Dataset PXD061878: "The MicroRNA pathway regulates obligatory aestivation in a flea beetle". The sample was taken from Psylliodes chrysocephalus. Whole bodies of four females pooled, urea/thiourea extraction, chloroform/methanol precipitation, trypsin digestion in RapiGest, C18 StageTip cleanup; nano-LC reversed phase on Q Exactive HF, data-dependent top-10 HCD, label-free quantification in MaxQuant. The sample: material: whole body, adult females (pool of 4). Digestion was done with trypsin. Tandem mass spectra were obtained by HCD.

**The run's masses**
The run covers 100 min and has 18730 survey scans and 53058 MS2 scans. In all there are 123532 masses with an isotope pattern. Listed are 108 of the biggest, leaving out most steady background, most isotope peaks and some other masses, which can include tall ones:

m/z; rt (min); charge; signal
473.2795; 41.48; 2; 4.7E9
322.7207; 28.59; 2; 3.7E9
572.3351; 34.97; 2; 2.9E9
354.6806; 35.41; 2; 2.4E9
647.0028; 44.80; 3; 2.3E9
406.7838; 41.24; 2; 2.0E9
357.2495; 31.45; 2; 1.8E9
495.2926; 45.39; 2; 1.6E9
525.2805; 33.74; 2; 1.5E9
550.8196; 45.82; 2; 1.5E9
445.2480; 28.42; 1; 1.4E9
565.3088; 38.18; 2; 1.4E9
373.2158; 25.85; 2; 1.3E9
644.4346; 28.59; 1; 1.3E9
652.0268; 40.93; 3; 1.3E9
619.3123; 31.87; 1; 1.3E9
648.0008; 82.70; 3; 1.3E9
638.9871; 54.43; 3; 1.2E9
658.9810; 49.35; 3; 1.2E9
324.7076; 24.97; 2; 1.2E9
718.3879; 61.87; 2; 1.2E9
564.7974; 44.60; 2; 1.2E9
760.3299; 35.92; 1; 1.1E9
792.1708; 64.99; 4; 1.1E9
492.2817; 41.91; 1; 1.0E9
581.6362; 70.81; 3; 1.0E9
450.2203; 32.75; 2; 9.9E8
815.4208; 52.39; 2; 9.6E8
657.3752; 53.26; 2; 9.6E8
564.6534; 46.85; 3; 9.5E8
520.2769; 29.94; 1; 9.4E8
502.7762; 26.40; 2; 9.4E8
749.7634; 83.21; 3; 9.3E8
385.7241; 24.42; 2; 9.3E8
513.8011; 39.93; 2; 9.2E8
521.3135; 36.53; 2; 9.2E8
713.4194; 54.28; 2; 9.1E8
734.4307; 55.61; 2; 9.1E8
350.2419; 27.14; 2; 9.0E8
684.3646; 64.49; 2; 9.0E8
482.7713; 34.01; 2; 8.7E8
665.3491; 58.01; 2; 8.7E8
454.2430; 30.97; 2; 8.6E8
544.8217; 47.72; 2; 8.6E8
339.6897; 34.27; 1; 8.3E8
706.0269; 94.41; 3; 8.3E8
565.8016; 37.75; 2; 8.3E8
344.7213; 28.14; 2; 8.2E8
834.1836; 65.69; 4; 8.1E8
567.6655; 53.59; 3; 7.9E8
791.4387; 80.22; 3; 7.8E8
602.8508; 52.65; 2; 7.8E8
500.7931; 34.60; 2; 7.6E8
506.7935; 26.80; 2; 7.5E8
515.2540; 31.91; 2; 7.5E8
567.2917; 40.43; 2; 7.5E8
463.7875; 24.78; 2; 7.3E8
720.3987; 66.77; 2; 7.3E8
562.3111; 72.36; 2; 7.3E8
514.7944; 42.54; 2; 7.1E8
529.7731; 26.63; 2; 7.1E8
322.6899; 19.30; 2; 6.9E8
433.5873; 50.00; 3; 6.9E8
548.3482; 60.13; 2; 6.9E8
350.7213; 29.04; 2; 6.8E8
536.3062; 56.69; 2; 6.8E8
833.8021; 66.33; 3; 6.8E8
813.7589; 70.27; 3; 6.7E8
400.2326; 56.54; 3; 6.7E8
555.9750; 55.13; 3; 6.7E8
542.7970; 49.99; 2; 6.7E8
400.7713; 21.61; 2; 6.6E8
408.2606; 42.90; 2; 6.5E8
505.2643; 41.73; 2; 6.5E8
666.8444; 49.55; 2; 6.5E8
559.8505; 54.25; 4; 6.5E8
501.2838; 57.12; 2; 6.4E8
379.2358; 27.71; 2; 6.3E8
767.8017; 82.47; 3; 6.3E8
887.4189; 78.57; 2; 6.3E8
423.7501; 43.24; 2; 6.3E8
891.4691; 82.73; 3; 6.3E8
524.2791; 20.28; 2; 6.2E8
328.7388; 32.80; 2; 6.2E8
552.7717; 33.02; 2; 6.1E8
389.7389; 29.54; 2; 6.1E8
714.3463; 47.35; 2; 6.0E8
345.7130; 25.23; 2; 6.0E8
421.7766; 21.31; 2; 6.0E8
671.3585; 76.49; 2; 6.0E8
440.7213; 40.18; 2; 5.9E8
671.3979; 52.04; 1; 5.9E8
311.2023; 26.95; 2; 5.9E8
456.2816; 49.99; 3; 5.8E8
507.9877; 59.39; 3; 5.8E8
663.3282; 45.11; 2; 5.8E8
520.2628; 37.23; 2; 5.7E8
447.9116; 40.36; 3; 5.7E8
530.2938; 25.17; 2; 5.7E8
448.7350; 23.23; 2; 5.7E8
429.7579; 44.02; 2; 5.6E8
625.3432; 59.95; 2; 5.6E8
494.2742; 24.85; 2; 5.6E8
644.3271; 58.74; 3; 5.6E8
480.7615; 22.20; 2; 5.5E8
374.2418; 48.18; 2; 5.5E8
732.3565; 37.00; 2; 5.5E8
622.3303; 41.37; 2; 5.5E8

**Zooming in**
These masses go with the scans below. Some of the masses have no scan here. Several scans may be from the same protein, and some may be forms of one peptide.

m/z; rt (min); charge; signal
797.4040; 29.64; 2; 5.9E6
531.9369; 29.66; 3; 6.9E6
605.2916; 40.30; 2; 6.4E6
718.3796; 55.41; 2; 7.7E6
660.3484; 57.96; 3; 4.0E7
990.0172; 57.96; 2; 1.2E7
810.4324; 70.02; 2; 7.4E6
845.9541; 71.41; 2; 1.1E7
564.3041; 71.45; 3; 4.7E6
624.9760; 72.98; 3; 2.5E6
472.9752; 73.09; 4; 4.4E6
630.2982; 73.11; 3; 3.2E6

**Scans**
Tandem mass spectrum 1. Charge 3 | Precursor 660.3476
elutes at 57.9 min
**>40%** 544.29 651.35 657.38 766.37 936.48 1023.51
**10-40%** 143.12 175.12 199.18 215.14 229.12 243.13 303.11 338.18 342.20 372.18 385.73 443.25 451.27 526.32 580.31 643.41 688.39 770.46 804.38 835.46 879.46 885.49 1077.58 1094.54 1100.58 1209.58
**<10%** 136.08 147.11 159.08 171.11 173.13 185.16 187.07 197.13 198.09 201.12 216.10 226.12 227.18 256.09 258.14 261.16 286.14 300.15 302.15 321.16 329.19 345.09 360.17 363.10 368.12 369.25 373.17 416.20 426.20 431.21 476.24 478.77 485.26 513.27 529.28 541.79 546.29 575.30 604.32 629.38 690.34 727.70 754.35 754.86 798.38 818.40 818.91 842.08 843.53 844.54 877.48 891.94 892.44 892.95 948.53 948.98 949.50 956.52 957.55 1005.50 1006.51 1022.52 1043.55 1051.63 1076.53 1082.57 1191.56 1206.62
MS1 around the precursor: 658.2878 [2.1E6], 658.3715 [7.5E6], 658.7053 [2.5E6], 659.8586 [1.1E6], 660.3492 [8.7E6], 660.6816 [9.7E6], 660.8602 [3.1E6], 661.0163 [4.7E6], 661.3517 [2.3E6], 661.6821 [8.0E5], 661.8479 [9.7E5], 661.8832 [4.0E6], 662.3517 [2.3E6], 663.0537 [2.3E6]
Possible peptides:
- KC(+57.02)AALILDASGLDAELYR [99%]
Identified fragments: 175.12 = y1 | 338.18 = y2 | 451.27 = y3 | 580.31 = y4 | 651.35 = y5 | 766.37 = y6 | 879.46 = y7 | 936.48 = y8 | 1023.51 = y9 | 1094.54 = y10 | 1209.58 = y11 | 360.17 = b3 | 431.21 = b4 | 544.29 = b5 | 657.38 = b6 | 329.19 = b6++ | 770.46 = b7 | 385.73 = b7++ | 885.49 = b8 | 443.25 = b8++ | 956.52 = b9 | 478.77 = b9++ | 1100.58 = b11 | 321.16 = y2-NH3 | 1005.50 = y9-H2O | 1076.53 = y10-H2O | 1191.56 = y11-H2O | 513.27 = b10-H2O++ | 1082.57 = b11-H2O | 541.79 = b11-H2O++ | 629.38 = a6 | 143.12 = int GL-CO | 159.08 = int AS | 171.11 = int GL | 187.07 = int DA | 198.09 = int ASG-H2O | 199.18 = int LI-CO | 201.12 = int LD-CO | 216.10 = int ASG | 227.18 = int LI | 229.12 = int LD | 258.14 = int SGL | 286.14 = int GLD | 300.15 = int LDA | 303.11 = int C(+57.02)AA | 342.20 = int ILD | 369.25 = int AALI | 373.17 = int SGLD | 416.20 = int C(+57.02)AAL | 136.08 = imm(Y) | 1006.51 = y9-H2O isotope
Likely interfering peptide: LEELFLVEAEK [z=2] - 147.11 = y1 | 243.13 = b2 | 372.18 = b3 | 476.24 = y4 | 485.26 = b4 | 575.30 = y5 | 688.39 = y6 | 835.46 = y7 | 1077.58 = y9 | 1206.62 = y10

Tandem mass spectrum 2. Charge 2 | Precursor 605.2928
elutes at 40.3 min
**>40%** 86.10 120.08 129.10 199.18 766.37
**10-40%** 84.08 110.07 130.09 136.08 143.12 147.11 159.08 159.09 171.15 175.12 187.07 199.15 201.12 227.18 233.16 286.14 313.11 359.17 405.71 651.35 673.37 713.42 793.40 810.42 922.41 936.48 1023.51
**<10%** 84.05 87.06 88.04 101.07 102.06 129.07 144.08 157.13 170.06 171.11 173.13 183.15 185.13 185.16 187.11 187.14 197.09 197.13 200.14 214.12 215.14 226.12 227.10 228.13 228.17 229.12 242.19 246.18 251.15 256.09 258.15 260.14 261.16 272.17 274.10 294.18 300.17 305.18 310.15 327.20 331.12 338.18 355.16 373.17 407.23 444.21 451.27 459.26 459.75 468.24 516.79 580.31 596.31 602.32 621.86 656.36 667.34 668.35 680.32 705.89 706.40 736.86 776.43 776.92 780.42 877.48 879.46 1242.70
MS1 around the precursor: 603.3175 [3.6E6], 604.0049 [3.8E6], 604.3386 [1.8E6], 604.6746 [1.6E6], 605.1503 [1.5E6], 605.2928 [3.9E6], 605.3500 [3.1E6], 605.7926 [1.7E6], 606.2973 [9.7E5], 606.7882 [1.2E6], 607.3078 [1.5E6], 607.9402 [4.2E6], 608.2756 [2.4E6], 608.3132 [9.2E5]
Relative to scan 1, the neutral mass is about 769.45 Da lighter. The peaks in common include scan 1's y2, y3, y4, y5, y6, y7, y8 and y9. Moved by the same mass: that scan's b9 to 187.07 (b2 here), b11 to 331.12 (b4 here).
Possible peptides:
- DASGLDAELYR [99%]
Identified fragments: 175.12 = y1 | 338.18 = y2 | 451.27 = y3 | 580.31 = y4 | 651.35 = y5 | 766.37 = y6 | 879.46 = y7 | 936.48 = y8 | 1023.51 = y9 | 187.07 = b2 | 274.10 = b3 | 331.12 = b4 | 444.21 = b5 | 256.09 = b3-H2O | 313.11 = b4-H2O | 88.04 = a1 | 159.08 = a2 | 258.15 = int SGL | 286.14 = int GLD | 373.17 = int SGLD | 84.05 = imm(E-H2O) | 86.10 = imm(L/I) | 102.06 = imm(E) | 136.08 = imm(Y)

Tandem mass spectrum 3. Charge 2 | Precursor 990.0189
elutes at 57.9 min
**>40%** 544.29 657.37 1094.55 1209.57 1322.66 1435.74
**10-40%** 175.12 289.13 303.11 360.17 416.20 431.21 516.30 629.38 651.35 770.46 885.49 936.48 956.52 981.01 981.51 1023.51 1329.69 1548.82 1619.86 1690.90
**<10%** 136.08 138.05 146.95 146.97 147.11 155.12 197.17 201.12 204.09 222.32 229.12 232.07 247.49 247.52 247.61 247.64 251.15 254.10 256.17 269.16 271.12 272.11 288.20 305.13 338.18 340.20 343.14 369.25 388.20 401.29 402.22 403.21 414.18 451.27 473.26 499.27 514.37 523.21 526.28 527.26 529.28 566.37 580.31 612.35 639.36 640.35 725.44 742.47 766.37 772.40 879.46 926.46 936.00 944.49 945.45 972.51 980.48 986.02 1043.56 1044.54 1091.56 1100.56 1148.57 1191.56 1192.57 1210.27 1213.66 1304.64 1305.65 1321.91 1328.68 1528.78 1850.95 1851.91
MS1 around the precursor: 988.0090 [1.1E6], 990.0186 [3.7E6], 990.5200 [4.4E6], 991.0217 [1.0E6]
The same neutral mass as scan 1, in a different charge state and at about the same time. The peaks in common include that scan's y4, y5, y6, y7, y8, y9, y10 and y11.
Possible peptides:
- KC(+57.02)AALILDASGLDAELYR [98%]
Identified fragments: 175.12 = y1 | 338.18 = y2 | 451.27 = y3 | 580.31 = y4 | 651.35 = y5 | 766.37 = y6 | 879.46 = y7 | 936.48 = y8 | 1023.51 = y9 | 1094.55 = y10 | 1209.57 = y11 | 1322.66 = y12 | 1435.74 = y13 | 1548.82 = y14 | 1619.86 = y15 | 1690.90 = y16 | 289.13 = b2 | 360.17 = b3 | 431.21 = b4 | 544.29 = b5 | 657.37 = b6 | 770.46 = b7 | 885.49 = b8 | 956.52 = b9 | 1043.56 = b10 | 1213.66 = b12 | 1328.68 = b13 | 1191.56 = y11-H2O | 1304.64 = y12-H2O | 271.12 = b2-H2O | 272.11 = b2-NH3 | 343.14 = b3-NH3 | 414.18 = b4-NH3 | 526.28 = b5-H2O | 527.26 = b5-NH3 | 639.36 = b6-H2O | 640.35 = b6-NH3 | 403.21 = a4 | 516.30 = a5 | 629.38 = a6 | 742.47 = a7 | 981.01 = parent-H2O++ | 981.51 = parent-NH3++ | 201.12 = int LD-CO | 229.12 = int LD | 232.07 = int C(+57.02)A | 256.17 = int AAL | 303.11 = int C(+57.02)AA | 369.25 = int AALI | 416.20 = int C(+57.02)AAL | 136.08 = imm(Y) | 1192.57 = y11-H2O isotope | 1329.69 = b13 isotope

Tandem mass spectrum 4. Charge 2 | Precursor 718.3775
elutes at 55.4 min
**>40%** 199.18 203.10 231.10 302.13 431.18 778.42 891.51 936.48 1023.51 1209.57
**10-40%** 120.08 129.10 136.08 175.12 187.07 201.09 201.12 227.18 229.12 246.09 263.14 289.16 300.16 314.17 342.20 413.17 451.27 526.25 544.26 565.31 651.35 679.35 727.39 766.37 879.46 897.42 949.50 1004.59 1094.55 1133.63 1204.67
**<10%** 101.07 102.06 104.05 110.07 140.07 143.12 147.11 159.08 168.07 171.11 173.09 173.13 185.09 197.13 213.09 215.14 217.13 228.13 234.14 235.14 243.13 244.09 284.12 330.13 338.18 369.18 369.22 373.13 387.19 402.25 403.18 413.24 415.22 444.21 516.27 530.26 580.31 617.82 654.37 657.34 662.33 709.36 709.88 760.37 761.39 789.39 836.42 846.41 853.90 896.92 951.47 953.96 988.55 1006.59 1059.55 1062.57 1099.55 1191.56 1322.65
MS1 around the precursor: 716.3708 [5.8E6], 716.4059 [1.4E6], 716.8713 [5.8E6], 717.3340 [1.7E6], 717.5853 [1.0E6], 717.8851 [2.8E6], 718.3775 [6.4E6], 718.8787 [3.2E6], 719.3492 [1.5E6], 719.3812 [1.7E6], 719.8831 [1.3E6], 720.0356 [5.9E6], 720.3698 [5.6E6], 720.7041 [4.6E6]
Relative to scan 2, the neutral mass is about 226.17 Da heavier. Recurring here: scan 2's y2, y3, y4, y5, y6, y7, y8 and y9. Shifted by that mass: that scan's b2 to 413.24 (b4 here).
Possible peptides:
- ILDASGLDAELYR [99%]
Identified fragments: 175.12 = y1 | 338.18 = y2 | 451.27 = y3 | 580.31 = y4 | 651.35 = y5 | 766.37 = y6 | 879.46 = y7 | 936.48 = y8 | 1023.51 = y9 | 1094.55 = y10 | 1209.57 = y11 | 1322.65 = y12 | 227.18 = b2 | 342.20 = b3 | 413.24 = b4 | 1191.56 = y11-H2O | 199.18 = a2 | 709.36 = parent-H2O++ | 300.16 = int LDA | 314.17 = int AEL | 387.19 = int LDAS | 102.06 = imm(E) | 136.08 = imm(Y)
Likely interfering peptide: TEAEIIVNYLNR [z=2] - 231.10 = b2 | 289.16 = y2 | 302.13 = b3 | 402.25 = y3 | 431.18 = b4 | 544.26 = b5 | 565.31 = y4 | 657.34 = b6 | 679.35 = y5 | 778.42 = y6 | 891.51 = y7 | 1004.59 = y8 | 1133.63 = y9 | 1204.67 = y10

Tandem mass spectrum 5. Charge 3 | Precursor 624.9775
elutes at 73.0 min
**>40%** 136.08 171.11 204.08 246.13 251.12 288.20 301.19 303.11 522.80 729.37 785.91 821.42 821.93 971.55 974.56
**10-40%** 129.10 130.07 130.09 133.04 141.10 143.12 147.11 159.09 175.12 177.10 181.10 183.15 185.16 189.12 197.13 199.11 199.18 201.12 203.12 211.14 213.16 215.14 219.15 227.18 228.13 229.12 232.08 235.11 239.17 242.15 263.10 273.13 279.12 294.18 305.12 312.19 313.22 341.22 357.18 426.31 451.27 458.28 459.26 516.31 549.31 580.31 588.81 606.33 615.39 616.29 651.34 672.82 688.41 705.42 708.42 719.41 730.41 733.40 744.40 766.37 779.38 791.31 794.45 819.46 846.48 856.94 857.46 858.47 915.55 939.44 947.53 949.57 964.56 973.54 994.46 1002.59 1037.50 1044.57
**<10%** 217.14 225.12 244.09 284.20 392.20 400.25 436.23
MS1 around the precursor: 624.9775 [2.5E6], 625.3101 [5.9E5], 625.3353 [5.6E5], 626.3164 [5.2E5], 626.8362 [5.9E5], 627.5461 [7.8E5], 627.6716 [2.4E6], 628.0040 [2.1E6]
Relative to scan 1, this peptide measures about 106.11 Da lighter. Shared peaks include that scan's y1, y3, y4, y5 and y6. Moved by the same mass: scan 1's b8 to 779.38 (b7 here), b11 to 994.46 (b10 here).
Possible peptides:
- C(+57.02)AALILDASGLDAELYR with a sodium ion in place of a proton (+21.982 Da) (unlocalised) [90%]
Identified fragments: 175.12 = y1 | 451.27 = y3 | 580.31 = y4 | 651.34 = y5 | 766.37 = y6 | 616.29 = y11++ | 672.82 = y12++ | 729.37 = y13++ | 785.91 = y14++ | 821.42 = y15++ | 856.94 = y16++ | 232.08 = b2 | 303.11 = b3 | 779.38 = b7 | 994.46 = b10 | 133.04 = a1 | 204.08 = a2 | 357.18 = int GLDA | 136.08 = imm(Y)

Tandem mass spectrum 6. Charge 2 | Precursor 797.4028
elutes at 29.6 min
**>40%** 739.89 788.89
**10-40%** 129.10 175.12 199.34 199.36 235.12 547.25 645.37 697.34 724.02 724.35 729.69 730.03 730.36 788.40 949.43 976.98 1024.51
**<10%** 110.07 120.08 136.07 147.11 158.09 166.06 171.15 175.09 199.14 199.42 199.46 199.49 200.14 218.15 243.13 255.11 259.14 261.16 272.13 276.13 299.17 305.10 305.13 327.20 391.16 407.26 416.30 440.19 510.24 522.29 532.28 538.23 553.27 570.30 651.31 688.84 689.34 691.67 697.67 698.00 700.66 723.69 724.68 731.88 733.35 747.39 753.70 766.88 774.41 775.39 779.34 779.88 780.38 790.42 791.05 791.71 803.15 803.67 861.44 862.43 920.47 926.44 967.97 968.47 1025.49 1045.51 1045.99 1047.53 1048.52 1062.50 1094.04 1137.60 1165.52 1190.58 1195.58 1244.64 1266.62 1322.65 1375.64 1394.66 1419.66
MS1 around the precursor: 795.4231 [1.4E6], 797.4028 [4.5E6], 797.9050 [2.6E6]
Possible peptides:
- DRANIYSELQQTR [99%]
Identified fragments: 175.12 = y1 | 532.28 = y4 | 645.37 = y5 | 774.41 = y6 | 861.44 = y7 | 1024.51 = y8 | 1137.60 = y9 | 1322.65 = y11 | 739.89 = y12++ | 272.13 = b2 | 570.30 = b5 | 733.35 = b6 | 949.43 = b8 | 1062.50 = b9 | 1190.58 = b10 | 1419.66 = b12 | 158.09 = y1-NH3 | 259.14 = y2-NH3 | 255.11 = b2-NH3 | 440.19 = b4-NH3 | 553.27 = b5-NH3 | 1045.51 = b9-NH3 | 651.31 = b11-NH3++ | 788.40 = parent-H2O++ | 788.89 = parent-NH3++ | 243.13 = int EL | 299.17 = int ANI | 136.07 = imm(Y)

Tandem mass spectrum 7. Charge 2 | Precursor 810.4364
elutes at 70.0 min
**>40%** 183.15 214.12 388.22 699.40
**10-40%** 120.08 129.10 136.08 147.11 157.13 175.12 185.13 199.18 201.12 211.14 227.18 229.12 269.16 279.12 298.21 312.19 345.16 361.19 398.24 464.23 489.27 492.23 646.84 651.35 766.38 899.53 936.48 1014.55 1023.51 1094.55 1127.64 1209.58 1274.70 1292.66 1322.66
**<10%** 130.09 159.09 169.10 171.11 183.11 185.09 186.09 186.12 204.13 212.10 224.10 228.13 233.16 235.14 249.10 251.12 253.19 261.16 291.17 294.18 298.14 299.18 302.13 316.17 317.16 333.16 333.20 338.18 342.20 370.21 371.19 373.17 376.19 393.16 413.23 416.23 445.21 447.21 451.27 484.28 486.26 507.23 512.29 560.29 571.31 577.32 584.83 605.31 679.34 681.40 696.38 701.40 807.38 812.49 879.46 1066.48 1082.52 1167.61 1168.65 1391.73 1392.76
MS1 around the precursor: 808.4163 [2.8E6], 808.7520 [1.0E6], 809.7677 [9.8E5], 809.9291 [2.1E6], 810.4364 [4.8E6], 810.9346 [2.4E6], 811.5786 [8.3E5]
Against scan 4, this peptide measures about 184.12 Da heavier. Recurring here: scan 4's y5, y6, y7, y8, y9, y10, y11 and y12.
Possible peptides:
- ALILDASGLDAELYR [99%]
Identified fragments: 175.12 = y1 | 338.18 = y2 | 451.27 = y3 | 651.35 = y5 | 766.38 = y6 | 879.46 = y7 | 936.48 = y8 | 1023.51 = y9 | 1094.55 = y10 | 1209.58 = y11 | 1322.66 = y12 | 185.13 = b2 | 298.21 = b3 | 157.13 = a2 | 342.20 = int ILD | 373.17 = int SGLD | 136.08 = imm(Y)

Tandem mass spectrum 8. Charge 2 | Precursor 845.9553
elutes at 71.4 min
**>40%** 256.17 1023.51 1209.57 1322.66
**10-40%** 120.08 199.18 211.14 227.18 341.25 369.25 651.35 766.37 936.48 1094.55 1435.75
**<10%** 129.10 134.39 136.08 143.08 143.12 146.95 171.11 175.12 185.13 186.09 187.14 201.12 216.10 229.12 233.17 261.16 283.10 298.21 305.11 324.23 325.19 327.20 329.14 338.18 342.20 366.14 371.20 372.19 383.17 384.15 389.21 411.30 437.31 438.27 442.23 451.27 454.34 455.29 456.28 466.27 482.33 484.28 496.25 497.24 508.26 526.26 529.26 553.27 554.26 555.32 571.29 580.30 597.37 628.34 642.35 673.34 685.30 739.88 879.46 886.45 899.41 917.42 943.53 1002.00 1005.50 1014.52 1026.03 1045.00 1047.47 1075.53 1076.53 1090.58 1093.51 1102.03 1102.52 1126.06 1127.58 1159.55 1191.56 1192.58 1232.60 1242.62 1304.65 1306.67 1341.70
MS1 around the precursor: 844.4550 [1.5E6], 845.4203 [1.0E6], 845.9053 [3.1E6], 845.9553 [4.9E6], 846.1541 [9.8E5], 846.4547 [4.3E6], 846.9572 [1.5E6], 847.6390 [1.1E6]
Against scan 7, this peptide measures about 71.04 Da heavier. The peaks in common include that scan's y5, y6, y7, y8, y9, y10, y11 and y12. Moved by the same mass: that scan's b2 to 256.17 (b3 here), b3 to 369.25 (b4 here).
Possible peptides:
- AALILDASGLDAELYR [99%]
Identified fragments: 175.12 = y1 | 338.18 = y2 | 580.30 = y4 | 651.35 = y5 | 766.37 = y6 | 879.46 = y7 | 936.48 = y8 | 1023.51 = y9 | 1094.55 = y10 | 1209.57 = y11 | 1322.66 = y12 | 1435.75 = y13 | 143.08 = b2 | 256.17 = b3 | 369.25 = b4 | 482.33 = b5 | 597.37 = b6 | 1005.50 = y9-H2O | 1191.56 = y11-H2O | 1304.65 = y12-H2O | 341.25 = a4 | 454.34 = a5 | 143.12 = int GL-CO | 171.11 = int GL | 185.13 = int AL | 199.18 = int LI-CO | 201.12 = int LD-CO | 216.10 = int ASG | 227.18 = int LI | 229.12 = int LD | 298.21 = int ALI | 342.20 = int ILD | 411.30 = int ALIL | 455.29 = int LILD | 136.08 = imm(Y)

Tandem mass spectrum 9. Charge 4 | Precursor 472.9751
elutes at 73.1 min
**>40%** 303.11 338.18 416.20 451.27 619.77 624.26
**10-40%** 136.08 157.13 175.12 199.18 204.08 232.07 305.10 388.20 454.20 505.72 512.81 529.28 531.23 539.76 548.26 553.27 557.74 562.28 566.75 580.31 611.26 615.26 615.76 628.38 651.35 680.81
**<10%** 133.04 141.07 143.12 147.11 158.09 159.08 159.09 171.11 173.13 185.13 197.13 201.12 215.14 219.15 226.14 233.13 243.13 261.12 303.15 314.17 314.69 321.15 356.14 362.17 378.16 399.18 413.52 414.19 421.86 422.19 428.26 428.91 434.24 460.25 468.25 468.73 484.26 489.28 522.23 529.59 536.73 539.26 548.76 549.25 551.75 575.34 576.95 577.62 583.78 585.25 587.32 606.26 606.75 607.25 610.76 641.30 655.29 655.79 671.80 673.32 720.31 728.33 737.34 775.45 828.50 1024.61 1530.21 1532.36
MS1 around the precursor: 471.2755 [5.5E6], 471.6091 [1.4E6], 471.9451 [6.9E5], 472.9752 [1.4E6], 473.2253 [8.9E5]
Against scan 5, the neutral mass is about 15.96 Da heavier. Shared peaks include scan 5's b2, b3, y1, y3, y4 and y5. Shifted by that mass, divided by the ion's charge: scan 5's y11++ to 624.26, y12++ to 680.81, y13++ to 737.34.
Possible peptides:
- C(+57.02)AALILDASGLDAELYR and a calcium ion in place of two protons (+37.947 Da), position not fixed by the fragments [90%]
Identified fragments: 175.12 = y1 | 338.18 = y2 | 451.27 = y3 | 226.14 = y3++ | 580.31 = y4 | 651.35 = y5 | 531.23 = y9++ | 566.75 = y10++ | 624.26 = y11++ | 680.81 = y12++ | 737.34 = y13++ | 232.07 = b2 | 303.11 = b3 | 416.20 = b4 | 529.28 = b5 | 158.09 = y1-NH3 | 321.15 = y2-NH3 | 434.24 = y3-NH3 | 522.23 = y9-H2O++ | 557.74 = y10-H2O++ | 615.26 = y11-H2O++ | 615.76 = y11-NH3++ | 671.80 = y12-H2O++ | 133.04 = a1 | 204.08 = a2 | 388.20 = a4 | 141.07 = int AS-H2O | 143.12 = int GL-CO | 157.13 = int AL-CO | 159.08 = int AS | 171.11 = int GL | 185.13 = int AL | 215.14 = int EL-CO | 243.13 = int EL | 314.17 = int AEL | 136.08 = imm(Y)

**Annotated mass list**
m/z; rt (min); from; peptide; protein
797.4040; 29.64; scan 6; DRANIYSELQQTR; Myosin motor domain-containing protein (A0A9P0CIC5)
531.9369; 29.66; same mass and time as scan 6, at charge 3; DRANIYSELQQTR; Myosin motor domain-containing protein (A0A9P0CIC5)
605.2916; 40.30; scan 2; DASGLDAELYR; Myosin motor domain-containing protein (A0A9P0CIC5)
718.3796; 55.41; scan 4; ILDASGLDAELYR; Myosin motor domain-containing protein (A0A9P0CIC5)
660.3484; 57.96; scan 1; KC(+57.02)AALILDASGLDAELYR; Myosin motor domain-containing protein (A0A9P0CIC5)
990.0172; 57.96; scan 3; KC(+57.02)AALILDASGLDAELYR; Myosin motor domain-containing protein (A0A9P0CIC5)
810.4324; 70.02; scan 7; ALILDASGLDAELYR; Myosin motor domain-containing protein (A0A9P0CIC5)
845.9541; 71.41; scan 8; AALILDASGLDAELYR; Myosin motor domain-containing protein (A0A9P0CIC5)
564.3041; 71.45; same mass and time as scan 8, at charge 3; AALILDASGLDAELYR; Myosin motor domain-containing protein (A0A9P0CIC5)
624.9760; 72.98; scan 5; C(+57.02)AALILDASGLDAELYR and a sodium ion in place of a proton (+21.982 Da), position not fixed by the fragments; Myosin motor domain-containing protein (A0A9P0CIC5)
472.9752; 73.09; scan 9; C(+57.02)AALILDASGLDAELYR + a calcium ion in place of two protons (+37.947 Da) (site open); Myosin motor domain-containing protein (A0A9P0CIC5)
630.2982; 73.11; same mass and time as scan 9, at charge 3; C(+57.02)AALILDASGLDAELYR with a calcium ion in place of two protons (+37.947 Da) (unlocalised); Myosin motor domain-containing protein (A0A9P0CIC5)

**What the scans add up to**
- Scans 1, 2, 3, 4, 5, 6, 7, 8 and 9: 7 peptides of Myosin motor domain-containing protein (PSYICH_LOCUS1747, A0A9P0CIC5). These scans cover residues 738-755 and 1218-1230 of its 1949 residues.